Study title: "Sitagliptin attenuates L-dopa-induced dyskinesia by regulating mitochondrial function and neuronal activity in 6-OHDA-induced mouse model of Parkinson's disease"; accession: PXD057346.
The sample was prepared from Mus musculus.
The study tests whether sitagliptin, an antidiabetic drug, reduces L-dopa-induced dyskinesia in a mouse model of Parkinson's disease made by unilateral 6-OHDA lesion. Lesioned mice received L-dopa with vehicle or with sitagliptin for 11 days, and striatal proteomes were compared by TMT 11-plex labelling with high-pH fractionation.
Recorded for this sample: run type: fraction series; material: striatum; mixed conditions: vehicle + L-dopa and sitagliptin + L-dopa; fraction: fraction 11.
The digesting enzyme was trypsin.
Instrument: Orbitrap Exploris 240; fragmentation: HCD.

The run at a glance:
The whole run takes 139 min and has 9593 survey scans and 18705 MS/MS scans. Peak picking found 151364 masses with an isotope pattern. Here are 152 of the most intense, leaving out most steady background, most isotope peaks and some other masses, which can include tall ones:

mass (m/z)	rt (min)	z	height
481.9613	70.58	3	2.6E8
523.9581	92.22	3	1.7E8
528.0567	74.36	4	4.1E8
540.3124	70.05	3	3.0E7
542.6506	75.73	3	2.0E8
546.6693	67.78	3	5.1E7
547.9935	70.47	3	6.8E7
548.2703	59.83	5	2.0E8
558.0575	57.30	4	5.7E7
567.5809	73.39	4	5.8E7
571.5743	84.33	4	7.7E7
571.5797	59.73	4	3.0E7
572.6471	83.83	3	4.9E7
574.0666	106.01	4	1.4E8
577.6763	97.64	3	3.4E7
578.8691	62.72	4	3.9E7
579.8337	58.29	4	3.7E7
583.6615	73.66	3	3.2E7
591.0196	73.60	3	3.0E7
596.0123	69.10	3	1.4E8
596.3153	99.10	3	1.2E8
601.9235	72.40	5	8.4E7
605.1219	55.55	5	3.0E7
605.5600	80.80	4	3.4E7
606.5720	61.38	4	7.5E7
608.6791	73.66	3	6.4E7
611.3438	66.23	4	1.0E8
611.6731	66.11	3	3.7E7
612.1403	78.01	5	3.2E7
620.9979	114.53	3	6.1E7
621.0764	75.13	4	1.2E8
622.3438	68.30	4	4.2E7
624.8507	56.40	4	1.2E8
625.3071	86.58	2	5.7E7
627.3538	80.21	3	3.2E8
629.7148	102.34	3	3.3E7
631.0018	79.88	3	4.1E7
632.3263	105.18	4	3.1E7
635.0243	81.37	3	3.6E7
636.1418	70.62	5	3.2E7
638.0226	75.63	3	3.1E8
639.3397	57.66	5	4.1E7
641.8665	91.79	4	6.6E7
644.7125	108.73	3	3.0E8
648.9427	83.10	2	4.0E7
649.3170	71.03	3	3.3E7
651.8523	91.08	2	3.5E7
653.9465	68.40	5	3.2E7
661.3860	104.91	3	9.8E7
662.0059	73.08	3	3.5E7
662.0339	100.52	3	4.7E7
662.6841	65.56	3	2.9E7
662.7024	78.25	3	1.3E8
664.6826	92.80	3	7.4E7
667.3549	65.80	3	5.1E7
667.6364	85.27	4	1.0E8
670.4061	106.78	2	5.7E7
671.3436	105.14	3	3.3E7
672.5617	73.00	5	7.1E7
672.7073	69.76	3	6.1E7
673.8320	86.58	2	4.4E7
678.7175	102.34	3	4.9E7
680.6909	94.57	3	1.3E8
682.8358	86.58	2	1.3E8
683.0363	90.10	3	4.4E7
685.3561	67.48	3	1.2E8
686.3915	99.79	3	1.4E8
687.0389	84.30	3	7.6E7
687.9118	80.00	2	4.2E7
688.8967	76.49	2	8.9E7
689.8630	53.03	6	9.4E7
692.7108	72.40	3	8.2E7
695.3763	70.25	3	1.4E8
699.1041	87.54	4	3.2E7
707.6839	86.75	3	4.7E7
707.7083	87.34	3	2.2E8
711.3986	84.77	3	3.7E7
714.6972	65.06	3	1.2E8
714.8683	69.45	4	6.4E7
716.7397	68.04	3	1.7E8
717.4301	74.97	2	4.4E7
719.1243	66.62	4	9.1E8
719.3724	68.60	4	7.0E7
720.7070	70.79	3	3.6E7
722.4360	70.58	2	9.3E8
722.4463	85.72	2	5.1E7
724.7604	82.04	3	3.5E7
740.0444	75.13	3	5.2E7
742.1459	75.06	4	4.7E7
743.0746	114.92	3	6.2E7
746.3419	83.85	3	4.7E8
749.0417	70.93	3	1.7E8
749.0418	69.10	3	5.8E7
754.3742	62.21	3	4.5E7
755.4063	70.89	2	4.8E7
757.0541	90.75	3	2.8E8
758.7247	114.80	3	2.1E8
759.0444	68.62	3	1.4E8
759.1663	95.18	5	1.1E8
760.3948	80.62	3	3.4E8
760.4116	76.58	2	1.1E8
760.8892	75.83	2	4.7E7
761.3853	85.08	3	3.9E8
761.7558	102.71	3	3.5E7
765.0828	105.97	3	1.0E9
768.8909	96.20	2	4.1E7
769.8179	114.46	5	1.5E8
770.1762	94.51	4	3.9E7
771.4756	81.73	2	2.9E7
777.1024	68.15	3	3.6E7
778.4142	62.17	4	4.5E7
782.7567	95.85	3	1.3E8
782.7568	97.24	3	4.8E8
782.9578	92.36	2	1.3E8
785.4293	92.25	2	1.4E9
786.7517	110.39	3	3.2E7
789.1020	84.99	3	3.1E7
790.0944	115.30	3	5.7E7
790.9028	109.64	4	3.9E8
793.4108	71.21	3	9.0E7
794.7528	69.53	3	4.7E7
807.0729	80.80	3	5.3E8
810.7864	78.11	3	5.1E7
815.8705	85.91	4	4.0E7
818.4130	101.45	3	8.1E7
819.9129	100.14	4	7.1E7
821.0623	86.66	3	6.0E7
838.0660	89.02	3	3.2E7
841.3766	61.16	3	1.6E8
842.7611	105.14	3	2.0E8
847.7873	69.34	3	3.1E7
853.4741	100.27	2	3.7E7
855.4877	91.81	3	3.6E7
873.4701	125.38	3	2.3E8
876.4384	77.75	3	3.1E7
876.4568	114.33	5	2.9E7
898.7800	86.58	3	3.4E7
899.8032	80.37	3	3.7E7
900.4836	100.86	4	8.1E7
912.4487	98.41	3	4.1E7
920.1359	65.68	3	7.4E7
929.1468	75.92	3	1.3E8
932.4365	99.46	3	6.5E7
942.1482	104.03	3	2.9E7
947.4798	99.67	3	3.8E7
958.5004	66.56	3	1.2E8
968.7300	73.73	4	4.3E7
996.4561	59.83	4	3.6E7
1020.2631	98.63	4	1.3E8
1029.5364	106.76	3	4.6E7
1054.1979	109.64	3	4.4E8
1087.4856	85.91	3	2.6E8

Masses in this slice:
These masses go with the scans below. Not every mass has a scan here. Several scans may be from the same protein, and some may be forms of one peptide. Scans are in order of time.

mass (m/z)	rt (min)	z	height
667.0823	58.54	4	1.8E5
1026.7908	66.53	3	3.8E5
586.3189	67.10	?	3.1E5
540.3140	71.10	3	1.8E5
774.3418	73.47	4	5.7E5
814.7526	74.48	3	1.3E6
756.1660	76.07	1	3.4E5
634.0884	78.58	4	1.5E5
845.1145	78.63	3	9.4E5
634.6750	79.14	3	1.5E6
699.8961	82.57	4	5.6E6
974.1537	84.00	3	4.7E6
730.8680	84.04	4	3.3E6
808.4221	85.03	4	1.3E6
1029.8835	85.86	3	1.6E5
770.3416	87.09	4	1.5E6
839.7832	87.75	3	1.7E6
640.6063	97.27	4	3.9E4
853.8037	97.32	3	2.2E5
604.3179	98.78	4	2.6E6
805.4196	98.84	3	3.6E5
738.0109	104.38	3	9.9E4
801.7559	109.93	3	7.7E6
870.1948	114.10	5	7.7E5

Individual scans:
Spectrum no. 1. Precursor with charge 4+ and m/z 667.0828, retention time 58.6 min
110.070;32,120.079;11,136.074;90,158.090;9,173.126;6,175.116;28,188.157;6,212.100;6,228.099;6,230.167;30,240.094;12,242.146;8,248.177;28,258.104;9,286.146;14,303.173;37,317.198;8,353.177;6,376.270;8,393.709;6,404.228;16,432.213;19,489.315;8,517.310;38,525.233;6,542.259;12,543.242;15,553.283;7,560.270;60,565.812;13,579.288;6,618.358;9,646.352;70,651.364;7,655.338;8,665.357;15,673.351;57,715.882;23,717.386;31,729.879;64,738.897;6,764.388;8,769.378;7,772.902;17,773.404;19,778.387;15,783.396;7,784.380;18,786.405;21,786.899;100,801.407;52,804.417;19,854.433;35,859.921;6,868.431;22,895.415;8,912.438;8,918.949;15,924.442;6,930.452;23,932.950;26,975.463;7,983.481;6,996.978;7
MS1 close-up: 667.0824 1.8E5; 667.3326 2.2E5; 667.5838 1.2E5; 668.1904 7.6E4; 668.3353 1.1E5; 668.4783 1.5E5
Top candidate: [TMT6plex]-SSLEASLGRAQENYEQLQEQR
Probability correct: 99%
Protein: Coiled-coil domain-containing protein 177 (Ccdc177, Q3UHB8)
Ions assigned: y1 +R at 175.12 | y2 +Q at 303.17 | y3 +E at 432.21 | y4 +Q at 560.27 | y5 +L at 673.35 | y6 +Q at 801.41 | y7 +E at 930.45 | b1 +[TMT6plex]-S at 317.20 | b2 +S at 404.23 | b3 +L at 517.31 | b4 +E at 646.35 | b5 +A at 717.39 | b6 +S at 804.42 | b9^2 +LGR at 565.81 | b11^2 +AQ at 665.36 | b12^2 +E at 729.88 | b13^2 +N at 786.90 | b14^2 +Y at 868.43 | b15^2 +E at 932.95 | b16^2 +Q at 996.98 | y1-17 at 158.09 | y2-17 at 286.15 | y4-18 at 542.26 | y4-17 at 543.24 | y5-18 at 655.34 | y6-18 at 783.40 | y6-17 at 784.38 | y7-18 at 912.44 | b6-18 at 786.41 | b13-17^2 at 778.39 | b14-17^2 at 859.92 | b15-17^2 at 924.44 | a3 at 489.32 | a4 at 618.36 | internal-QE-18 at 240.09 | internal-QL at 242.15 | internal-QE at 258.10 | immonium Y at 136.07 | tag ion at 230.17

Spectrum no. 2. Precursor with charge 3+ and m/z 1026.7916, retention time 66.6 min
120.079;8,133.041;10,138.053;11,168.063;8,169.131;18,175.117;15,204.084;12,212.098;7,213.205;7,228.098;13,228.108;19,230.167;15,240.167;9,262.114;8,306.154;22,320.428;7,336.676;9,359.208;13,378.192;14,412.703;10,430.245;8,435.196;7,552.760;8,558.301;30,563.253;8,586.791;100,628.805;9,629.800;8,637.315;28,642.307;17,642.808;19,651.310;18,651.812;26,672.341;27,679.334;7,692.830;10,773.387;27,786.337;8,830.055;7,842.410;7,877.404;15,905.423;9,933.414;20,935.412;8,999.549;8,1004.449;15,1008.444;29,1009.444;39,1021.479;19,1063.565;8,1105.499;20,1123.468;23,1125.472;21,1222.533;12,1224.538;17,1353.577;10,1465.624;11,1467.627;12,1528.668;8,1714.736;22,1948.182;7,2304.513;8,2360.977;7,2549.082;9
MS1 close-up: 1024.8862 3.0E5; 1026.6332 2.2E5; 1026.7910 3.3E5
Top candidate: [TMT6plex]-EAQNTC[Carbamidomethyl]AM[Oxidation]LTTFNEVDMSNIQEMR
Probability correct: 90%
Protein: Dihydrolipoyllysine-residue succinyltransferase component of 2-oxoglutarate dehydrogenase complex, mitochondrial (Dlst, Q9D2G2)
Ions assigned: y1 +R at 175.12 | y2 +M at 306.15 | y3 +E at 435.20 | y4 +Q at 563.25 | y7 +SNI at 877.40 | y8 +M at 1008.44 | y9 +D at 1123.47 | y10 +V at 1222.53 | y12 +NE at 1465.62 | b1 +[TMT6plex]-E at 359.21 | b2 +A at 430.25 | b3 +Q at 558.30 | b4 +N at 672.34 | b5 +T at 773.39 | b6 +C[Carbamidomethyl] at 933.41 | b7 +A at 1004.45 | a6 at 905.42 | immonium F at 120.08 | immonium C(cam) at 133.04 | tag ion at 230.17

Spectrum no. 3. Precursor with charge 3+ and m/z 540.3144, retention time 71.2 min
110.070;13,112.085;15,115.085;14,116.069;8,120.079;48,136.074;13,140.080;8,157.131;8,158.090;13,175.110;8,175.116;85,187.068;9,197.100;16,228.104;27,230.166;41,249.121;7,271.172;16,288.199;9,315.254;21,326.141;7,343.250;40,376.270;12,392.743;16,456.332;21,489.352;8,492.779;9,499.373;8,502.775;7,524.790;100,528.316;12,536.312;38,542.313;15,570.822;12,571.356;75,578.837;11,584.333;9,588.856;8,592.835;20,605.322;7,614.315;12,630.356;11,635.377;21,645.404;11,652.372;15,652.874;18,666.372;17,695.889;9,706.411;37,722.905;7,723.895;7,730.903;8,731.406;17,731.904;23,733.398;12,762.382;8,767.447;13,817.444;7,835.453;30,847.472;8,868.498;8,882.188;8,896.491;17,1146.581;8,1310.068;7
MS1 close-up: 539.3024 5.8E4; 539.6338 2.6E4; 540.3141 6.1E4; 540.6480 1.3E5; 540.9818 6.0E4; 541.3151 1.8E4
Top candidate: [TMT6plex]-LIDGREAVTFLR
Probability correct: 99%
Protein: Dihydrolipoyllysine-residue succinyltransferase component of 2-oxoglutarate dehydrogenase complex, mitochondrial (Dlst, Q9D2G2)
Ions assigned: y1 +R at 175.12 | y2 +L at 288.20 | y4 +TF at 536.31 | y5 +V at 635.38 | y6 +A at 706.41 | y7 +E at 835.45 | y9^2 +GR at 524.79 | b1 +[TMT6plex]-L at 343.25 | b2 +I at 456.33 | b3 +D at 571.36 | b5^2 +GR at 392.74 | b7^2 +EA at 492.78 | b8^2 +V at 542.31 | b9^2 +T at 592.84 | b10^2 +F at 666.37 | b11^2 +L at 722.91 | y1-17 at 158.09 | y2-17 at 271.17 | y7-18 at 817.44 | y10-17 at 1146.58 | b5-17 at 767.45 | b6-17 at 896.49 | a1 at 315.25 | internal-TF at 249.12 | immonium R-17 at 112.09 | immonium F at 120.08 | tag ion at 230.17

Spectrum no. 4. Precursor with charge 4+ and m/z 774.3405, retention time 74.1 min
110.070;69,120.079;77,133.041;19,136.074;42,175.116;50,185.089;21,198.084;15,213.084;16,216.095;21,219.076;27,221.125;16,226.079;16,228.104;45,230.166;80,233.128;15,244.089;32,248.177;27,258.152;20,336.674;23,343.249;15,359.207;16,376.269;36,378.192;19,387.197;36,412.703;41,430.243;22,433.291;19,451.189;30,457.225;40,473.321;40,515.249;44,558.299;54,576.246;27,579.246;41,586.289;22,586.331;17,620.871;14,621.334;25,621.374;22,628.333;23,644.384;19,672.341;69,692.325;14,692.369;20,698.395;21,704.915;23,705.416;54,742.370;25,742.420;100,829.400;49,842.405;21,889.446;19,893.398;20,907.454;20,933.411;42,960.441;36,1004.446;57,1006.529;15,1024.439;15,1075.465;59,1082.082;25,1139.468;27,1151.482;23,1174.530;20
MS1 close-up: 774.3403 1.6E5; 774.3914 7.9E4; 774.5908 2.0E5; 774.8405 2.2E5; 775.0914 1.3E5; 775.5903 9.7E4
Against scan 2, this peptide measures about 15.98 Da heavier. The peaks in common include scan 2's b1, b2, b3, b4, b6, b7 and y1. Shifted by that mass: that scan's y4 to 579.25, y7 to 893.40, y8 to 1024.44, y9 to 1139.47.
Top candidate: [TMT6plex]-EAQNTC[Carbamidomethyl]AM[Oxidation]LTTFNEVDMSNIQEM[Oxidation]R
Probability correct: 90%
Protein: Dihydrolipoyllysine-residue succinyltransferase component of 2-oxoglutarate dehydrogenase complex, mitochondrial (Dlst, Q9D2G2)
Ions assigned: y1 +R at 175.12 | y3 +EM[Oxidation] at 451.19 | y4 +Q at 579.25 | y5 +I at 692.33 | y7 +SN at 893.40 | y8 +M at 1024.44 | y9 +D at 1139.47 | b1 +[TMT6plex]-E at 359.21 | b2 +A at 430.24 | b3 +Q at 558.30 | b4 +N at 672.34 | b6 +TC[Carbamidomethyl] at 933.41 | b7 +A at 1004.45 | b8 +M[Oxidation] at 1151.48 | y2-64 at 258.15 | y4-64 at 515.25 | y5-64 at 628.33 | y6-64 at 742.37 | y7-64 at 829.40 | y8-64 at 960.44 | y9-64 at 1075.47 | y10-64 at 1174.53 | immonium F at 120.08 | immonium C(cam) at 133.04 | tag ion at 230.17

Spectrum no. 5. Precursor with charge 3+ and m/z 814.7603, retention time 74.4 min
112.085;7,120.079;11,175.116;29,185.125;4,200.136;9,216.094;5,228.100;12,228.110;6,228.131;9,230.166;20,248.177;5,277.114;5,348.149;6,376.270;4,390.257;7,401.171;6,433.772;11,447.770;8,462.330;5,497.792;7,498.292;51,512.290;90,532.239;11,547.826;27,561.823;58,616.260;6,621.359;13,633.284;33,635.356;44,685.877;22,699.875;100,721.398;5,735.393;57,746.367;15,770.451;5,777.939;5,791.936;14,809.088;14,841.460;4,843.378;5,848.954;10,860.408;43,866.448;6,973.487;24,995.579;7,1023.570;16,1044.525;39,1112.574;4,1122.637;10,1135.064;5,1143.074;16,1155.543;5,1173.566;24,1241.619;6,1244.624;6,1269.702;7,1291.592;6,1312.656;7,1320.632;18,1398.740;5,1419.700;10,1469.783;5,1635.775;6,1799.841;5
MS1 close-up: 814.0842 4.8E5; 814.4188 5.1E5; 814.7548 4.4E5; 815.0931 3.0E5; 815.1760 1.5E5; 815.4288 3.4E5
Top candidate: [TMT6plex]-GK[TMT6plex]YSEVFEAINITNNER
Probability correct: 99%
Protein: Casein kinase II subunit alpha' (Csnk2a2, O54833)
Ions assigned: y1 +R at 175.12 | y4 +NNE at 532.24 | y5 +T at 633.28 | y6 +I at 746.37 | y7 +N at 860.41 | y8 +I at 973.49 | y9 +A at 1044.53 | y10 +E at 1173.57 | y11 +F at 1320.63 | y12 +V at 1419.70 | y14 +SE at 1635.78 | b4^2 at 447.77 | b5 +E at 1023.57 | b5^2 at 512.29 | b6 +V at 1122.64 | b6^2 at 561.82 | b7 +F at 1269.70 | b7^2 at 635.36 | b8 +E at 1398.74 | b8^2 at 699.88 | b9 +A at 1469.78 | b9^2 at 735.39 | b10^2 +I at 791.94 | b11^2 +N at 848.95 | y3-17 at 401.17 | y5-17 at 616.26 | y7-17 at 843.38 | a5 at 995.58 | precursor-17^3 at 809.09 | internal-AI at 185.13 | internal-IN-28 at 200.14 | internal-TN at 216.09 | internal-IN at 228.13 | internal-FE at 277.11 | internal-FEA at 348.15 | immonium R-17 at 112.09 | immonium F at 120.08 | tag ion at 230.17

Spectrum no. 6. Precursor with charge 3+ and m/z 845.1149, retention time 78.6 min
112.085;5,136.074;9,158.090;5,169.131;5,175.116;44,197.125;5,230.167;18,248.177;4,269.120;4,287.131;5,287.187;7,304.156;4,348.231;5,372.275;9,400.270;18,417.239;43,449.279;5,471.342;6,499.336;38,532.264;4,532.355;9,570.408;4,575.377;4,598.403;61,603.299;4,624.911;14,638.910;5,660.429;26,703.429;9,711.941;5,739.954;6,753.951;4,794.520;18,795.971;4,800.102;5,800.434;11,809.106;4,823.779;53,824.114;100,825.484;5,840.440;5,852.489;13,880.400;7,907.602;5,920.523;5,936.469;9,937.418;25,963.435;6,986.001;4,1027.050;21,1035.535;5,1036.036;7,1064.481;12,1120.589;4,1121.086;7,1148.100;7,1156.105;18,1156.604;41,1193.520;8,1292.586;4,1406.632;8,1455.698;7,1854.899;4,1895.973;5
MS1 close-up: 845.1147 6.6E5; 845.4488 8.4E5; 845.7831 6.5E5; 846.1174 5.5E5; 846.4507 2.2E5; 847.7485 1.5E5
Top candidate: [TMT6plex]-GLVVPVIRNVETM[Oxidation]NYADIER
Probability correct: 99%
Protein: Dihydrolipoyllysine-residue succinyltransferase component of 2-oxoglutarate dehydrogenase complex, mitochondrial (Dlst, Q9D2G2)
Ions assigned: y1 +R at 175.12 | y2 +E at 304.16 | y3 +I at 417.24 | y4 +D at 532.26 | y5 +A at 603.30 | y7 +NY at 880.40 | b1 +[TMT6plex]-G at 287.19 | b2 +L at 400.27 | b3 +V at 499.34 | b4 +V at 598.40 | b6 +PV at 794.52 | b7 +I at 907.60 | b8^2 +R at 532.36 | b10^2 +NV at 638.91 | b11^2 +E at 703.43 | b12^2 +T at 753.95 | y1-17 at 158.09 | y2-17 at 287.13 | y8-64 at 963.44 | y9-64 at 1064.48 | y10-64 at 1193.52 | y11-64 at 1292.59 | y12-64 at 1406.63 | a2 at 372.28 | a3 at 471.34 | a4 at 570.41 | precursor-64^3 at 823.78 | immonium R-17 at 112.09 | immonium Y at 136.07 | tag ion at 230.17 | precursor-64^3 iso1 at 824.11

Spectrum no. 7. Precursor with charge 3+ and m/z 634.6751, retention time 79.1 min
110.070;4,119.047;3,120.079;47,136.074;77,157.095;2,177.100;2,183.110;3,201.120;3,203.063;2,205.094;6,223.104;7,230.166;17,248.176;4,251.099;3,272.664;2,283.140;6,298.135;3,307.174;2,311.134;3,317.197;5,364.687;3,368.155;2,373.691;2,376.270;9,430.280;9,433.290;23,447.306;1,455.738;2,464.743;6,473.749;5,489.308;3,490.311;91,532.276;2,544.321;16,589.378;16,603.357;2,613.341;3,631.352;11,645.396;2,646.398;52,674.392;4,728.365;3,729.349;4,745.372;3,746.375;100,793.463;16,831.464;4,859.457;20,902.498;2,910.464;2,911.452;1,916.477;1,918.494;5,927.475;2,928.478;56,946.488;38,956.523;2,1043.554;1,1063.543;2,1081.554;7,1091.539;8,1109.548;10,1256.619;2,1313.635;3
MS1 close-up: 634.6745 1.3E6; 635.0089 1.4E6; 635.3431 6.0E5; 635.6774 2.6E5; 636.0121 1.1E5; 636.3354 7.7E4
Top candidate: [TMT6plex]-SLNSDISYFGVGGK[TMT6plex]
Probability correct: 99%
Protein: Structural maintenance of chromosomes flexible hinge domain-containing protein 1 (Smchd1, Q6P5D8)
Ions assigned: y1 +K[TMT6plex] at 376.27 | y2 +G at 433.29 | y3 +G at 490.31 | y4 +V at 589.38 | y5 +G at 646.40 | y6 +F at 793.46 | y7 +Y at 956.52 | y8 +S at 1043.55 | b1 +[TMT6plex]-S at 317.20 | b2 +L at 430.28 | b3 +N at 544.32 | b4 +S at 631.35 | b5 +D at 746.38 | b6 +I at 859.46 | b7 +S at 946.49 | b8 +Y at 1109.55 | b9 +F at 1256.62 | b10 +G at 1313.64 | b4-18 at 613.34 | b5-18 at 728.37 | b5-17 at 729.35 | b7-18 at 928.48 | b8-18 at 1091.54 | a4 at 603.36 | a6 at 831.46 | a7 at 918.49 | a8 at 1081.55 | internal-GV at 157.10 | internal-FG-28 at 177.10 | internal-IS-18 at 183.11 | internal-IS at 201.12 | internal-SD at 203.06 | internal-FG at 205.09 | internal-SY-28 at 223.10 | internal-SY at 251.10 | internal-YF-28 at 283.14 | internal-YF at 311.13 | internal-YFG at 368.16 | immonium F at 120.08 | immonium Y at 136.07 | tag ion at 230.17

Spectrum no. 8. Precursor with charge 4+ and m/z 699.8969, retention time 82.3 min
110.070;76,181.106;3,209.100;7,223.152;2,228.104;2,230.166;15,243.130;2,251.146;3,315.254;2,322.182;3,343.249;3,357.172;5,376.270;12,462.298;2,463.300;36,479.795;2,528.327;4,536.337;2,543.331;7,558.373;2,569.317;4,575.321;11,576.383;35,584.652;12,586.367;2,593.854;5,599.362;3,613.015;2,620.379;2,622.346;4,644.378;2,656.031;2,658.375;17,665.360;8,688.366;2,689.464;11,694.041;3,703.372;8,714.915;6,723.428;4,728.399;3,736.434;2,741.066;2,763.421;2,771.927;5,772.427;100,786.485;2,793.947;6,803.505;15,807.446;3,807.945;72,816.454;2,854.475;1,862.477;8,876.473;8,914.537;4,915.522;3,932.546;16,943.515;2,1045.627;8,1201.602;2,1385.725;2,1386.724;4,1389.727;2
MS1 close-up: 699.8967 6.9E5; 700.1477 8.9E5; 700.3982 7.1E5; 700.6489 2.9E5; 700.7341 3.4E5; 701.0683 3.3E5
Top candidate: [TMT6plex]-LGQAEK[TMT6plex]TELDAHLENLLSK[TMT6plex]
Probability correct: 99%
Protein: Endophilin-B1 (Sh3glb1, Q9JK48)
Ions assigned: y1 +K[TMT6plex] at 376.27 | y2 +S at 463.30 | y3 +L at 576.38 | y4 +L at 689.46 | y5 +N at 803.51 | y6 +E at 932.55 | y7 +L at 1045.63 | b1 +[TMT6plex]-L at 343.25 | b3 +GQ at 528.33 | b4 +A at 599.36 | b5 +E at 728.40 | b6^2 +K[TMT6plex] at 543.33 | b7^2 +T at 593.85 | b8^2 +E at 658.38 | b9^2 +L at 714.92 | b10^2 +D at 772.43 | b11^2 +A at 807.95 | b12^2 +H at 876.47 | b12^3 at 584.65 | b13^3 +L at 622.35 | b14^3 +E at 665.36 | b15^3 +N at 703.37 | b16^3 +L at 741.07 | y2-18^2 at 223.15 | y3-18 at 558.37 | y5-17 at 786.49 | y6-18 at 914.54 | y6-17 at 915.52 | b10-18^2 at 763.42 | a1 at 315.25 | internal-AH-28 at 181.11 | internal-AH at 209.10 | internal-EL at 243.13 | internal-HL at 251.15 | internal-AHL at 322.18 | internal-LEN at 357.17 | immonium H at 110.07 | tag ion at 230.17

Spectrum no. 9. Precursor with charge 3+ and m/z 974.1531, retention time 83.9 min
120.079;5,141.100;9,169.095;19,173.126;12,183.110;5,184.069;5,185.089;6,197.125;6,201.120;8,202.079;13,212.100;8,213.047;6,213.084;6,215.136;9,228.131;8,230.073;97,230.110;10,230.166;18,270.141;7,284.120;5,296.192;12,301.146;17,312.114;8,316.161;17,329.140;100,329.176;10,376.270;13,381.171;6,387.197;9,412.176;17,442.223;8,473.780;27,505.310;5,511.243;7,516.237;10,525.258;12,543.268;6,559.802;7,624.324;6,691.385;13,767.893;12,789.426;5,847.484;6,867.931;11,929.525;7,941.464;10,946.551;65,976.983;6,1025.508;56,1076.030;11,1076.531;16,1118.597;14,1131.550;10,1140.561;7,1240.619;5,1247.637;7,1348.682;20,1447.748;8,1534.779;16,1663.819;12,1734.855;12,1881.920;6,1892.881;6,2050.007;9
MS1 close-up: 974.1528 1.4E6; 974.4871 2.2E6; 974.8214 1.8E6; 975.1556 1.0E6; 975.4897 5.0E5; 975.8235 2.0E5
Top candidate: NDVITVQTPAFAESVTEGDVRWEK[TMT6plex]
Probability correct: 99%
Protein: Dihydrolipoyllysine-residue succinyltransferase component of 2-oxoglutarate dehydrogenase complex, mitochondrial (Dlst, Q9D2G2)
Ions assigned: y1 +K[TMT6plex] at 376.27 | y2 +E at 505.31 | y3 +W at 691.39 | y4 +R at 847.48 | y5 +V at 946.55 | y5^2 at 473.78 | y7 +GD at 1118.60 | y7^2 at 559.80 | y8 +E at 1247.64 | y8^2 at 624.32 | y9 +T at 1348.68 | y10 +V at 1447.75 | y11 +S at 1534.78 | y11^2 at 767.89 | y12 +E at 1663.82 | y13 +A at 1734.86 | y13^2 at 867.93 | y14 +F at 1881.92 | y14^2 at 941.46 | y15^2 +A at 976.98 | y16 +P at 2050.01 | y16^2 at 1025.51 | y17^2 +T at 1076.03 | b2 +ND at 230.07 | b3 +V at 329.14 | b4 +I at 442.22 | b5 +T at 543.27 | y5-17 at 929.53 | y18-17^2 at 1131.55 | b2-17 at 213.05 | b3-17 at 312.11 | b5-18 at 525.26 | a2 at 202.08 | a3 at 301.15 | internal-PA-28 at 141.10 | internal-PA at 169.10 | internal-TV-28 at 173.13 | internal-TV-18 at 183.11 | internal-IT-18 at 197.13 | internal-TV at 201.12 | internal-QT-18 at 212.10 | internal-IT at 215.14 | internal-VQ at 228.13 | internal-QT at 230.11 | internal-TPA at 270.14 | internal-PAF at 316.16 | internal-TVQ at 329.18 | internal-PAFA at 387.20 | internal-PAFAE at 516.24 | immonium F at 120.08 | tag ion at 230.17 | y17^2 iso1 at 1076.53

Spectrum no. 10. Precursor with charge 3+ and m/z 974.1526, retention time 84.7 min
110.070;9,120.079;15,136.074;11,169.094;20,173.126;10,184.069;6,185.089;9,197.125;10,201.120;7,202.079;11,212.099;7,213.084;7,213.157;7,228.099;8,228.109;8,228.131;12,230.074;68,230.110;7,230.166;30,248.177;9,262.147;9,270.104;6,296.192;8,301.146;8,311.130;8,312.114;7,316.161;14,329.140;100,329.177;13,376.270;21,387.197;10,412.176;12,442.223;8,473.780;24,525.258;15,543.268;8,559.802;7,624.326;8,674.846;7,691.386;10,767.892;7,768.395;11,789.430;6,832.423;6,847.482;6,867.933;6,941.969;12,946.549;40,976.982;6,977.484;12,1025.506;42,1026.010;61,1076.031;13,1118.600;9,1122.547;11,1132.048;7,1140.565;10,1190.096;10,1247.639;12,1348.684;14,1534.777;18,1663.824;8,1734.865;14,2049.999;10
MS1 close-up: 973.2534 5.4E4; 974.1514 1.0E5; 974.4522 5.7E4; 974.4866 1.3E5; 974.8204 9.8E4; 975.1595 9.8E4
The same precursor as scan 9. Shared peaks include scan 9's y11^2, y12, y13, y13^2, y15^2, y16, y16^2 and y17^2.
Top candidate: NDVITVQTPAFAESVTEGDVRWEK[TMT6plex]
Probability correct: 99%
Protein: Dihydrolipoyllysine-residue succinyltransferase component of 2-oxoglutarate dehydrogenase complex, mitochondrial (Dlst, Q9D2G2)
Ions assigned: y1 +K[TMT6plex] at 376.27 | y3 +WE at 691.39 | y4 +R at 847.48 | y5 +V at 946.55 | y5^2 at 473.78 | y7 +GD at 1118.60 | y7^2 at 559.80 | y8 +E at 1247.64 | y8^2 at 624.33 | y9 +T at 1348.68 | y9^2 at 674.85 | y11 +SV at 1534.78 | y11^2 at 767.89 | y12 +E at 1663.82 | y12^2 at 832.42 | y13 +A at 1734.87 | y13^2 at 867.93 | y15^2 +AF at 976.98 | y16 +P at 2050.00 | y16^2 at 1025.51 | y17^2 +T at 1076.03 | b2 +ND at 230.07 | b3 +V at 329.14 | b4 +I at 442.22 | b5 +T at 543.27 | b3-18 at 311.13 | b3-17 at 312.11 | b5-18 at 525.26 | a2 at 202.08 | a3 at 301.15 | internal-PA at 169.09 | internal-TV-28 at 173.13 | internal-TV at 201.12 | internal-QT-18 at 212.10 | internal-VI at 213.16 | internal-VQ at 228.13 | internal-QT at 230.11 | internal-PAF at 316.16 | internal-TVQ at 329.18 | internal-PAFA at 387.20 | immonium F at 120.08 | tag ion at 230.17 | y11^2 iso1 at 768.40 | y15^2 iso1 at 977.48 | y16^2 iso1 at 1026.01

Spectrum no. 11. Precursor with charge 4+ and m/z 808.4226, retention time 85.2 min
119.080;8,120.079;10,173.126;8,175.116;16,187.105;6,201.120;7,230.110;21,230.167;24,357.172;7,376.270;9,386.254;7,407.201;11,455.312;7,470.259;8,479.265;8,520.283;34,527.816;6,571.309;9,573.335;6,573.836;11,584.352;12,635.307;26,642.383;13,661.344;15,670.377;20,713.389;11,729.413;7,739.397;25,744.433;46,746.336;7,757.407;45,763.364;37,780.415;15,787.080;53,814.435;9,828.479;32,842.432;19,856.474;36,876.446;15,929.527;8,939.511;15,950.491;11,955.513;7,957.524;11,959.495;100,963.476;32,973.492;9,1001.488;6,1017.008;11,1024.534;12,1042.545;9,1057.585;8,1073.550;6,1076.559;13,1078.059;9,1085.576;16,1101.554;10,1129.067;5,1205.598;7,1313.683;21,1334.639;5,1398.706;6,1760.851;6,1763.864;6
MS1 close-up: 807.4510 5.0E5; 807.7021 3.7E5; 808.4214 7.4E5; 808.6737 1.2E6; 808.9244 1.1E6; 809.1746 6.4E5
Top candidate: VDRLSVSVTQLDPK[TMT6plex]EEELSLQDITMR
Probability correct: 99%
Protein: Actin-binding protein WASF1 (Wasf1, Q8R5H6)
Ions assigned: y1 +R at 175.12 | y3 +TM at 407.20 | y4 +I at 520.28 | y5 +D at 635.31 | y6 +Q at 763.36 | y7 +L at 876.45 | y8 +S at 963.48 | y9 +L at 1076.56 | y10 +E at 1205.60 | y11 +E at 1334.64 | y14^2 +PK[TMT6plex]E at 959.50 | y15^2 +D at 1017.01 | y16^2 +L at 1073.55 | b5 at 571.31 | b6 +V at 670.38 | b7 +S at 757.41 | b8 +V at 856.47 | b9 +T at 957.52 | b9^2 at 479.27 | b10 +Q at 1085.58 | b12 +LD at 1313.68 | b17^2 at 1078.06 | y6-17 at 746.34 | y14-18^2 at 950.49 | y17-17^2 at 1129.07 | b7-18 at 739.40 | b9-18 at 939.51 | b9-18^2 at 470.26 | a2 at 187.11 | a6 at 642.38 | a7 at 729.41 | a8 at 828.48 | a9 at 929.53 | a10 at 1057.59 | internal-LS-28 at 173.13 | internal-LS at 201.12 | internal-TQ at 230.11 | internal-QLD at 357.17 | internal-PK[TMT6plex] at 455.31 | internal-PK[TMT6plex]E at 584.35 | internal-PK[TMT6plex]EE at 713.39 | internal-PK[TMT6plex]EEE at 842.43 | internal-PK[TMT6plex]EEEL at 955.51 | tag ion at 230.17

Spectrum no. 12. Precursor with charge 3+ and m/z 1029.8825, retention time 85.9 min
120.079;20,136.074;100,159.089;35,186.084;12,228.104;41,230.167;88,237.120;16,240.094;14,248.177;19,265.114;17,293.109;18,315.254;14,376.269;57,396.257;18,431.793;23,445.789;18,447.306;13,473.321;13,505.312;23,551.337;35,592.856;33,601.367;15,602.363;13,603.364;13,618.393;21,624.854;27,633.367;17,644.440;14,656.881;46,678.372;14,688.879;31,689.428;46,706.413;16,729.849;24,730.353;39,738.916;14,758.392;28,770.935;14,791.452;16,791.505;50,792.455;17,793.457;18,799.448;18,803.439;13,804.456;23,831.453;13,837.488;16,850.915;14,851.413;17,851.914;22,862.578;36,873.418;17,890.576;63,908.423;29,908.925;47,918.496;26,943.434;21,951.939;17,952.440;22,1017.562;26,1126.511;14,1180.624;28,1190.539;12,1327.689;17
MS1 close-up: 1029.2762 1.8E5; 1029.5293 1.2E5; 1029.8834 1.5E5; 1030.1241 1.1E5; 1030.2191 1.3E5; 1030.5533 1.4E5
Top candidate: [TMT6plex]-K[TMT6plex]GFVPNM[Oxidation]QVEGVFYVNDALEK[TMT6plex]
Probability correct: 99%
Protein: RNA-splicing ligase RtcB homolog (Rtcb, Q99LF4)
Ions assigned: y1 +K[TMT6plex] at 376.27 | y2 +E at 505.31 | y3 +L at 618.39 | y4 +A at 689.43 | y5 +D at 804.46 | y6 +N at 918.50 | y7 +V at 1017.56 | y8 +Y at 1180.62 | y9 +F at 1327.69 | b2 +[TMT6plex]-K[TMT6plex]G at 644.44 | b3 +F at 791.51 | b3^2 at 396.26 | b4 +V at 890.58 | b4^2 at 445.79 | b6^2 +PN at 551.34 | b7^2 +M[Oxidation] at 624.85 | b8^2 +Q at 688.88 | b11^2 +VEG at 831.45 | y3-17 at 601.37 | a4 at 862.58 | immonium F at 120.08 | immonium Y at 136.07 | tag ion at 230.17

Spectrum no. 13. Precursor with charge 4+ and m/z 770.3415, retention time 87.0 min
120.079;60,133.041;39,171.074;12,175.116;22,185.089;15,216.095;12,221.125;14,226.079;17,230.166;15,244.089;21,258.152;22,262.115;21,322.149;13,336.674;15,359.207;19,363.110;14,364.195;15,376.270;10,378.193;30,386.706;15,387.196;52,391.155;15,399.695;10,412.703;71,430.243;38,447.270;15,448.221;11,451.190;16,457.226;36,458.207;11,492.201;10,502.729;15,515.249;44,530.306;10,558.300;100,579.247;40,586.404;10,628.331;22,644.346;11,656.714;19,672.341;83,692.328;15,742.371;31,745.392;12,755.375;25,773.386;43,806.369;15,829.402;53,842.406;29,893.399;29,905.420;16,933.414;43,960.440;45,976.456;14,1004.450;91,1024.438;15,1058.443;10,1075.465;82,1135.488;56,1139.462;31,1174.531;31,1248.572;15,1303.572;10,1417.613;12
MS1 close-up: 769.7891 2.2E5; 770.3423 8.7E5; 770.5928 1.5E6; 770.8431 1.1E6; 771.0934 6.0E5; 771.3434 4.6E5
Same neutral mass as scan 2, in a different charge state, but 20 min later. A modification may sit on another residue here, which would move the fragments between the two sites. Shared peaks include that scan's b1, b2, b3, b4, b5, b6, b7 and y1.
Top candidate: [TMT6plex]-EAQNTC[Carbamidomethyl]AMLTTFNEVDMSNIQEM[Oxidation]R
Probability correct: 99%
Protein: Dihydrolipoyllysine-residue succinyltransferase component of 2-oxoglutarate dehydrogenase complex, mitochondrial (Dlst, Q9D2G2)
Ions assigned: y1 +R at 175.12 | y2 +M[Oxidation] at 322.15 | y3 +E at 451.19 | y4 +Q at 579.25 | y5 +I at 692.33 | y6 +N at 806.37 | y7 +S at 893.40 | y8 +M at 1024.44 | y9 +D at 1139.46 | b1 +[TMT6plex]-E at 359.21 | b2 +A at 430.24 | b3 +Q at 558.30 | b4 +N at 672.34 | b5 +T at 773.39 | b6 +C[Carbamidomethyl] at 933.41 | b7 +A at 1004.45 | b8 +M at 1135.49 | b9 +L at 1248.57 | y2-64 at 258.15 | y4-64 at 515.25 | y5-64 at 628.33 | y6-64 at 742.37 | y7-64 at 829.40 | y8-64 at 960.44 | y9-64 at 1075.47 | y10-64 at 1174.53 | y11-64 at 1303.57 | y12-64 at 1417.61 | b5-18 at 755.38 | a3 at 530.31 | a4 at 644.35 | a5 at 745.39 | a6 at 905.42 | a7 at 976.46 | internal-NT at 216.10 | internal-NE-18 at 226.08 | internal-NE at 244.09 | internal-FN at 262.12 | internal-C[Carbamidomethyl]AM at 363.11 | internal-FNE at 391.16 | internal-TFNE at 492.20 | immonium F at 120.08 | immonium C(cam) at 133.04 | tag ion at 230.17

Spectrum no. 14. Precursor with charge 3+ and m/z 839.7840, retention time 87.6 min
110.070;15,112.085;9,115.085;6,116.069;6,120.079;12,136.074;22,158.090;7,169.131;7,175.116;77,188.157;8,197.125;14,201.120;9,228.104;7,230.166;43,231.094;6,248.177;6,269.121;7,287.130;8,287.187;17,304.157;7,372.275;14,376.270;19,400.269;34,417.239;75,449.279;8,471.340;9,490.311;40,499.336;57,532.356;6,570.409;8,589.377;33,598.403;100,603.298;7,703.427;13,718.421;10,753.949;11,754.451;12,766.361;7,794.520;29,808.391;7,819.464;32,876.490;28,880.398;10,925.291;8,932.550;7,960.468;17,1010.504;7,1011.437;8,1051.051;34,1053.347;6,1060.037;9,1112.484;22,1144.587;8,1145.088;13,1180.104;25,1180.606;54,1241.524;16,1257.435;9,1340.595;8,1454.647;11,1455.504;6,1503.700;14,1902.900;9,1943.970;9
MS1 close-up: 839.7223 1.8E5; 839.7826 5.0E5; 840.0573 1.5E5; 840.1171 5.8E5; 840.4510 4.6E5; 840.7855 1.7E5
Relative to scan 6, this peptide measures about 15.99 Da lighter. Recurring here: scan 6's b8^2, b11^2, b12^2, y1, y2, y3, y5 and y7.
Top candidate: [TMT6plex]-GLVVPVIRNVETMNYADIER
Probability correct: 99%
Protein: Dihydrolipoyllysine-residue succinyltransferase component of 2-oxoglutarate dehydrogenase complex, mitochondrial (Dlst, Q9D2G2)
Ions assigned: y1 +R at 175.12 | y2 +E at 304.16 | y3 +I at 417.24 | y5 +AD at 603.30 | y6 +Y at 766.36 | y7 +N at 880.40 | y8 +M at 1011.44 | y9 +T at 1112.48 | y10 +E at 1241.52 | y11 +V at 1340.60 | y16^2 at 960.47 | b1 +[TMT6plex]-G at 287.19 | b2 +L at 400.27 | b3 +V at 499.34 | b4 +V at 598.40 | b6 +PV at 794.52 | b8^2 +IR at 532.36 | b9^2 +N at 589.38 | b11^2 +VE at 703.43 | b12^2 +T at 753.95 | b13^2 +M at 819.46 | b14^2 +N at 876.49 | b17^2 +YAD at 1051.05 | y1-17 at 158.09 | y2-17 at 287.13 | y16-17 at 1902.90 | a2 at 372.28 | a3 at 471.34 | a4 at 570.41 | internal-VP-28 at 169.13 | internal-VP at 197.13 | internal-ET at 231.09 | immonium R-17 at 112.09 | immonium Y at 136.07 | tag ion at 230.17 | b12^2 iso1 at 754.45

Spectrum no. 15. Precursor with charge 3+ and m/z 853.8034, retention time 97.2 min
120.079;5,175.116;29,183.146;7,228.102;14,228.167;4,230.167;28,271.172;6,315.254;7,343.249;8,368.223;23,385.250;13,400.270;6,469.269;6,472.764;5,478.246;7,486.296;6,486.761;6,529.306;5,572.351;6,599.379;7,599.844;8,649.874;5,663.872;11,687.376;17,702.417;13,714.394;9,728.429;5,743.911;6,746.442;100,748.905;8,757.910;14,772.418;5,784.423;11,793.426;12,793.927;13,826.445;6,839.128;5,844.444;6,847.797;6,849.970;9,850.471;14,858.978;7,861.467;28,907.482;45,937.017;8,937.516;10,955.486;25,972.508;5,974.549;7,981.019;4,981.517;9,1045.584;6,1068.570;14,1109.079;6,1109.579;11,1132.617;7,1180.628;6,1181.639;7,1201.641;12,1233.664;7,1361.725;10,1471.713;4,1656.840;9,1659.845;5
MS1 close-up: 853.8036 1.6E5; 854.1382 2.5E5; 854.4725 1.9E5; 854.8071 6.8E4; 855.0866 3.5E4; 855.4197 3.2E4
Top candidate: [TMT6plex]-IGTADRELIQTSALN[Deamidated]FLTPLR
Probability correct: 99%
Protein: Endophilin-B1 (Sh3glb1, Q9JK48)
Ions assigned: y1 +R at 175.12 | y3 +PL at 385.25 | y4 +T at 486.30 | y5 +L at 599.38 | y6 +F at 746.44 | y7 +N[Deamidated] at 861.47 | y8 +L at 974.55 | y9 +A at 1045.58 | y10 +S at 1132.62 | y11 +T at 1233.66 | y12 +Q at 1361.73 | y16^2 at 937.02 | y20^2 at 1109.08 | b1 +[TMT6plex]-I at 343.25 | b2 +G at 400.27 | b4 +TA at 572.35 | b5 +D at 687.38 | b7^2 +RE at 486.76 | b9^2 +LI at 599.84 | b10^2 +Q at 663.87 | b11^2 +T at 714.39 | b12^2 +S at 757.91 | b13^2 +A at 793.43 | b14^2 +L at 849.97 | b15^2 +N[Deamidated] at 907.48 | b16^2 +F at 981.02 | y2-17 at 271.17 | y3-17 at 368.22 | y4-17 at 469.27 | y6-18 at 728.43 | y7-17 at 844.44 | b6-17 at 826.45 | b7-17 at 955.49 | b7-17^2 at 478.25 | b8-17 at 1068.57 | b12-18^2 at 748.91 | b13-18^2 at 784.42 | b16-17^2 at 972.51 | a1 at 315.25 | precursor-18^3 at 847.80 | immonium F at 120.08 | tag ion at 230.17 | b13^2 iso1 at 793.93 | b14^2 iso1 at 850.47 | y16^2 iso1 at 937.52 | b16^2 iso1 at 981.52 | y20^2 iso1 at 1109.58

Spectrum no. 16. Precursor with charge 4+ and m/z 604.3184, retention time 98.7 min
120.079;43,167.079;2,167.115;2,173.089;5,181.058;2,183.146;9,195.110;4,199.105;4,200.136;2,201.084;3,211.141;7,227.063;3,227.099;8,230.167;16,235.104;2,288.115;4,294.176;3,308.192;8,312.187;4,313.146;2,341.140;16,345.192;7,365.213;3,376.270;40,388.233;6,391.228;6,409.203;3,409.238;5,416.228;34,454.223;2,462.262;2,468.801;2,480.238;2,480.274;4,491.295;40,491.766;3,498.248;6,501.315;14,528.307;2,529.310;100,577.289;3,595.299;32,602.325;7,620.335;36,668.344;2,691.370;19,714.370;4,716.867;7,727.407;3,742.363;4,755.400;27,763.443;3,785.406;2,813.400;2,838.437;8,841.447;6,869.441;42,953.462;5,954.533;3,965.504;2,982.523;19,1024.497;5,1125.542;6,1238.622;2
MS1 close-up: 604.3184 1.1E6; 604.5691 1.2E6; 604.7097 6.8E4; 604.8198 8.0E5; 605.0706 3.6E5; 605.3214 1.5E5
Top candidate: [TMT6plex]-DAIPENLPPLTADFAEDK[TMT6plex]
Probability correct: 99%
Protein: Albumin (ALB, P02769, Bos taurus), a common contaminant
Ions assigned: y1 +K[TMT6plex] at 376.27 | y2 +D at 491.30 | y3 +E at 620.34 | y4 +A at 691.37 | y5 +F at 838.44 | y6 +D at 953.46 | y7 +A at 1024.50 | y8 +T at 1125.54 | y9 +L at 1238.62 | y10^2 +P at 668.34 | y11^2 +P at 716.87 | b1 +[TMT6plex]-D at 345.19 | b2 +A at 416.23 | b3 +I at 529.31 | b5 +PE at 755.40 | b6 +N at 869.44 | b7 +L at 982.52 | y3-18 at 602.33 | b7-17 at 965.50 | a2 at 388.23 | a3 at 501.32 | a5 at 727.41 | a6 at 841.45 | a7 at 954.53 | internal-PP-28 at 167.12 | internal-TA at 173.09 | internal-IP-28 at 183.15 | internal-PP at 195.11 | internal-PE-28 at 199.11 | internal-AE at 201.08 | internal-IP at 211.14 | internal-PE at 227.10 | internal-TAD at 288.12 | internal-PLT-18 at 294.18 | internal-LPP at 308.19 | internal-PLT at 312.19 | internal-PEN at 341.14 | internal-PPLT at 409.24 | internal-IPEN at 454.22 | internal-PPLTA at 480.27 | internal-PLTAD at 498.25 | internal-PPLTAD at 595.30 | immonium F at 120.08 | tag ion at 230.17

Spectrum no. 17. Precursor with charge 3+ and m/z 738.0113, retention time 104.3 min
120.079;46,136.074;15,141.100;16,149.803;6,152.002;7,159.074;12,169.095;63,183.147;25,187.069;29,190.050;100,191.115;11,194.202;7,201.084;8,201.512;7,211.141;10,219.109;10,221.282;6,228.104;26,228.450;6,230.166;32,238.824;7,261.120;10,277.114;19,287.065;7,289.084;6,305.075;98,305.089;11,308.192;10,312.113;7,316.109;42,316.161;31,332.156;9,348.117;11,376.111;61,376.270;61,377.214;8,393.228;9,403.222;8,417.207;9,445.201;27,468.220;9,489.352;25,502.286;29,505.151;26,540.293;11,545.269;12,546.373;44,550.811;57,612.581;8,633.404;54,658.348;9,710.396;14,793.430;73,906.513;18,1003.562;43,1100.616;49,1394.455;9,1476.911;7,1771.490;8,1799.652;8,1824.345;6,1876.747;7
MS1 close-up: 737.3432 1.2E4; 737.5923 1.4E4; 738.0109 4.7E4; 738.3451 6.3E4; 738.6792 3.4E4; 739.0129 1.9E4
Top candidate: [Acetyl]-M[Oxidation]DAEYPAFEPPLC[Carbamidomethyl]SGLK[TMT6plex]
Probability correct: 99%
Protein: Transmembrane protein 181A (Tmem181a, A0A338P7C9)
Ions assigned: y1 +K[TMT6plex] at 376.27 | y2 +L at 489.35 | y3 +G at 546.37 | y4 +S at 633.40 | y5 +C[Carbamidomethyl] at 793.43 | y6 +L at 906.51 | y7 +P at 1003.56 | y7^2 at 502.29 | y8 +P at 1100.62 | y8^2 at 550.81 | b1 +[Acetyl]-M[Oxidation] at 190.05 | b2 +D at 305.08 | b3 +A at 376.11 | b4 +E at 505.15 | b2-18 at 287.07 | b3-64 at 312.11 | a3 at 348.12 | internal-PA-28 at 141.10 | internal-DA-28 at 159.07 | internal-PA at 169.10 | internal-PL-28 at 183.15 | internal-DA at 187.07 | internal-AF-28 at 191.12 | internal-AE at 201.08 | internal-PL at 211.14 | internal-AF at 219.11 | internal-YP at 261.12 | internal-FE at 277.11 | internal-C[Carbamidomethyl]SG at 305.09 | internal-PPL at 308.19 | internal-DAE at 316.11 | internal-PAF at 316.16 | internal-YPA at 332.16 | internal-PAFE at 445.20 | internal-PPLC[Carbamidomethyl] at 468.22 | immonium F at 120.08 | immonium Y at 136.07 | tag ion at 230.17

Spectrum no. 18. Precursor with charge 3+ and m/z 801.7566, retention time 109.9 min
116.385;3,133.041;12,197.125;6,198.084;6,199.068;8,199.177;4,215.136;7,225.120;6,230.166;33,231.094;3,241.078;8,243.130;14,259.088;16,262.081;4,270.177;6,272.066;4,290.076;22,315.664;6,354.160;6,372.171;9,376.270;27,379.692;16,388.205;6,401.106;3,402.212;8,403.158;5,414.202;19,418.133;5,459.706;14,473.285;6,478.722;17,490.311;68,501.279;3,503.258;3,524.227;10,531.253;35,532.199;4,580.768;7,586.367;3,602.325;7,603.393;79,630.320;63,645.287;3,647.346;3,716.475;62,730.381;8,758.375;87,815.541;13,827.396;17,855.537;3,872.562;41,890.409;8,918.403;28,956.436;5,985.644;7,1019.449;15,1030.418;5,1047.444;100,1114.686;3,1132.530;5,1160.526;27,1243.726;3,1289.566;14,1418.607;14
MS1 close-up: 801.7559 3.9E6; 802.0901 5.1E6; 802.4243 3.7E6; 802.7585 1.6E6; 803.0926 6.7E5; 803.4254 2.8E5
Top candidate: [TMT6plex]-GDEVQC[Carbamidomethyl]EIEELGVIINK[TMT6plex]
Probability correct: 99%
Protein: Oxaloacetate tautomerase Fahd2a, mitochondrial (Fahd2a, Q3TC72)
Ions assigned: y1 +K[TMT6plex] at 376.27 | y2 +N at 490.31 | y3 +I at 603.39 | y4 +I at 716.48 | y5 +V at 815.54 | y6 +G at 872.56 | y7 +L at 985.64 | y8 +E at 1114.69 | y9 +E at 1243.73 | b2 +[TMT6plex]-GD at 402.21 | b3 +E at 531.25 | b4 +V at 630.32 | b5 +Q at 758.38 | b6 +C[Carbamidomethyl] at 918.40 | b7 +E at 1047.44 | b8 +I at 1160.53 | b9 +E at 1289.57 | b10 +E at 1418.61 | y2-17 at 473.29 | y3-17 at 586.37 | y6-17 at 855.54 | b7-17 at 1030.42 | a3 at 503.26 | a4 at 602.33 | a5 at 730.38 | a6 at 890.41 | a7 at 1019.45 | a8 at 1132.53 | internal-EI-28 at 215.14 | internal-EI-18 at 225.12 | internal-EE-28 at 231.09 | internal-EE-18 at 241.08 | internal-EI at 243.13 | internal-EE at 259.09 | internal-C[Carbamidomethyl]E-28 at 262.08 | internal-LGV at 270.18 | internal-C[Carbamidomethyl]E-18 at 272.07 | internal-C[Carbamidomethyl]E at 290.08 | internal-EIE-18 at 354.16 | internal-EIE at 372.17 | internal-C[Carbamidomethyl]EI at 403.16 | internal-QC[Carbamidomethyl]E at 418.13 | internal-C[Carbamidomethyl]EIE at 532.20 | immonium C(cam) at 133.04 | tag ion at 230.17

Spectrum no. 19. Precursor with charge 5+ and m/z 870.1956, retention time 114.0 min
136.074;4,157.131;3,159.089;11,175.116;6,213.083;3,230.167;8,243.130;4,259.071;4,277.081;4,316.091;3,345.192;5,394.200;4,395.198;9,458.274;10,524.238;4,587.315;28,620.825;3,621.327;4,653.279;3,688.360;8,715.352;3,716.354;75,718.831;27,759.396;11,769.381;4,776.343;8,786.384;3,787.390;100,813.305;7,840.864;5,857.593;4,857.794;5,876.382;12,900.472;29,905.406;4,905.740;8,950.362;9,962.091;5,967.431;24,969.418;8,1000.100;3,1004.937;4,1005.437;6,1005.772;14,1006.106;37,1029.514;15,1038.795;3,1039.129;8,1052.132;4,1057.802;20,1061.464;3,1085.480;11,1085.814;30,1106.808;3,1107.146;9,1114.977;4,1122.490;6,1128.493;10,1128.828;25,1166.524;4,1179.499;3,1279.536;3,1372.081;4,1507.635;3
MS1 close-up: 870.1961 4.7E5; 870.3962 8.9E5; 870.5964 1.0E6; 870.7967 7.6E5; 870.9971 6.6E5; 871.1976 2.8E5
Top candidate: [TMT6plex]-DLEEALEM[Oxidation]GVDWSLREGYAWAEDK[TMT6plex]EHC[Carbamidomethyl]EEYGR
Probability correct: 99%
Protein: RNA-splicing ligase RtcB homolog (Rtcb, Q99LF4)
Ions assigned: y1 +R at 175.12 | y3 +YG at 395.20 | y4 +E at 524.24 | y5 +E at 653.28 | y6 +C[Carbamidomethyl] at 813.31 | y7 +H at 950.36 | y9^2 +K[TMT6plex]E at 718.83 | y10^2 +D at 776.34 | y11^2 +E at 840.86 | y12^2 +A at 876.38 | y13^2 +W at 969.42 | y14^2 +A at 1004.94 | y16^2 +GY at 1114.98 | y17^2 +E at 1179.50 | y20^3 +SLR at 905.41 | y21^3 +W at 967.43 | y22^3 +D at 1005.77 | y23^3 +V at 1038.80 | y24^3 +G at 1057.80 | y25^3 +M[Oxidation] at 1106.81 | b1 +[TMT6plex]-D at 345.19 | b2 +L at 458.27 | b3 +E at 587.32 | b4 +E at 716.35 | b5 +A at 787.39 | b6 +L at 900.47 | b7 +E at 1029.51 | b5-18 at 769.38 | a4 at 688.36 | a5 at 759.40 | internal-LE at 243.13 | internal-EM[Oxidation]-18 at 259.07 | internal-EM[Oxidation] at 277.08 | immonium Y at 136.07 | immonium W at 159.09 | tag ion at 230.17 | y20^3 iso1 at 905.74 | y14^2 iso1 at 1005.44 | y22^3 iso1 at 1006.11 | y23^3 iso1 at 1039.13 | y25^3 iso1 at 1107.15

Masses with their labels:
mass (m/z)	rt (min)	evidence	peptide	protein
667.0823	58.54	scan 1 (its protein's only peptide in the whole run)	[TMT6plex]-SSLEASLGRAQENYEQLQEQR	Ccdc177 (rests on one peptide)
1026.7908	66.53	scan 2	[TMT6plex]-EAQNTC[Carbamidomethyl]AM[Oxidation]LTTFNEVDMSNIQEMR	Dlst
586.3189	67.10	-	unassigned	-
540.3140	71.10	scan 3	[TMT6plex]-LIDGREAVTFLR	Dlst
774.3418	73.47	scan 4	[TMT6plex]-EAQNTC[Carbamidomethyl]AM[Oxidation]LTTFNEVDMSNIQEM[Oxidation]R	Dlst
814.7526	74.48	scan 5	[TMT6plex]-GK[TMT6plex]YSEVFEAINITNNER	Csnk2a2
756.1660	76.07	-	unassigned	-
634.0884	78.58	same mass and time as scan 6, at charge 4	[TMT6plex]-GLVVPVIRNVETM[Oxidation]NYADIER	Dlst
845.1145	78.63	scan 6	[TMT6plex]-GLVVPVIRNVETM[Oxidation]NYADIER	Dlst
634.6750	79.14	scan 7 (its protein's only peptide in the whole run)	[TMT6plex]-SLNSDISYFGVGGK[TMT6plex]	Smchd1 (rests on one peptide)
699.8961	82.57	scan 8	[TMT6plex]-LGQAEK[TMT6plex]TELDAHLENLLSK[TMT6plex]	Sh3glb1
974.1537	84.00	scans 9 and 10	NDVITVQTPAFAESVTEGDVRWEK[TMT6plex]	Dlst
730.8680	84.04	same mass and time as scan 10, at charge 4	NDVITVQTPAFAESVTEGDVRWEK[TMT6plex]	Dlst
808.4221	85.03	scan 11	VDRLSVSVTQLDPK[TMT6plex]EEELSLQDITMR	Wasf1
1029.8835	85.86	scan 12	[TMT6plex]-K[TMT6plex]GFVPNM[Oxidation]QVEGVFYVNDALEK[TMT6plex]	Rtcb
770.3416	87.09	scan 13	[TMT6plex]-EAQNTC[Carbamidomethyl]AMLTTFNEVDMSNIQEM[Oxidation]R	Dlst
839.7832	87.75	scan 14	[TMT6plex]-GLVVPVIRNVETMNYADIER	Dlst
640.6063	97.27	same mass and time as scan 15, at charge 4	[TMT6plex]-IGTADRELIQTSALN[Deamidated]FLTPLR	Sh3glb1
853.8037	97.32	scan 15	[TMT6plex]-IGTADRELIQTSALN[Deamidated]FLTPLR	Sh3glb1
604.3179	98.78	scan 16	[TMT6plex]-DAIPENLPPLTADFAEDK[TMT6plex]	ALB of Bos taurus, a contaminant
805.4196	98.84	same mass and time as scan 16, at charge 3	[TMT6plex]-DAIPENLPPLTADFAEDK[TMT6plex]	ALB of Bos taurus, a contaminant
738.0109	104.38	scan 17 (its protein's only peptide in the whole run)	[Acetyl]-M[Oxidation]DAEYPAFEPPLC[Carbamidomethyl]SGLK[TMT6plex]	Tmem181a (rests on one peptide)
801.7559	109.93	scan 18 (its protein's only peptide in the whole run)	[TMT6plex]-GDEVQC[Carbamidomethyl]EIEELGVIINK[TMT6plex]	Fahd2a (rests on one peptide)
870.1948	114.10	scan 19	[TMT6plex]-DLEEALEM[Oxidation]GVDWSLREGYAWAEDK[TMT6plex]EHC[Carbamidomethyl]EEYGR	Rtcb

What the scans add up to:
- Scans 2, 3, 4, 6, 9, 10, 13 and 14: 4 peptides of Dihydrolipoyllysine-residue succinyltransferase component of 2-oxoglutarate dehydrogenase complex, mitochondrial (Dlst, Q9D2G2). These scans cover residues 69-92, 241-264, 327-346 and 427-438 of its 454 residues.
- Scans 8 and 15: 2 peptides of Endophilin-B1 (Sh3glb1, Q9JK48). These scans cover residues 30-48 and 128-148 of its 365 residues.
- Scans 12 and 19: 2 peptides of RNA-splicing ligase RtcB homolog (Rtcb, Q99LF4). These scans cover residues 24-44 and 167-198 of its 505 residues.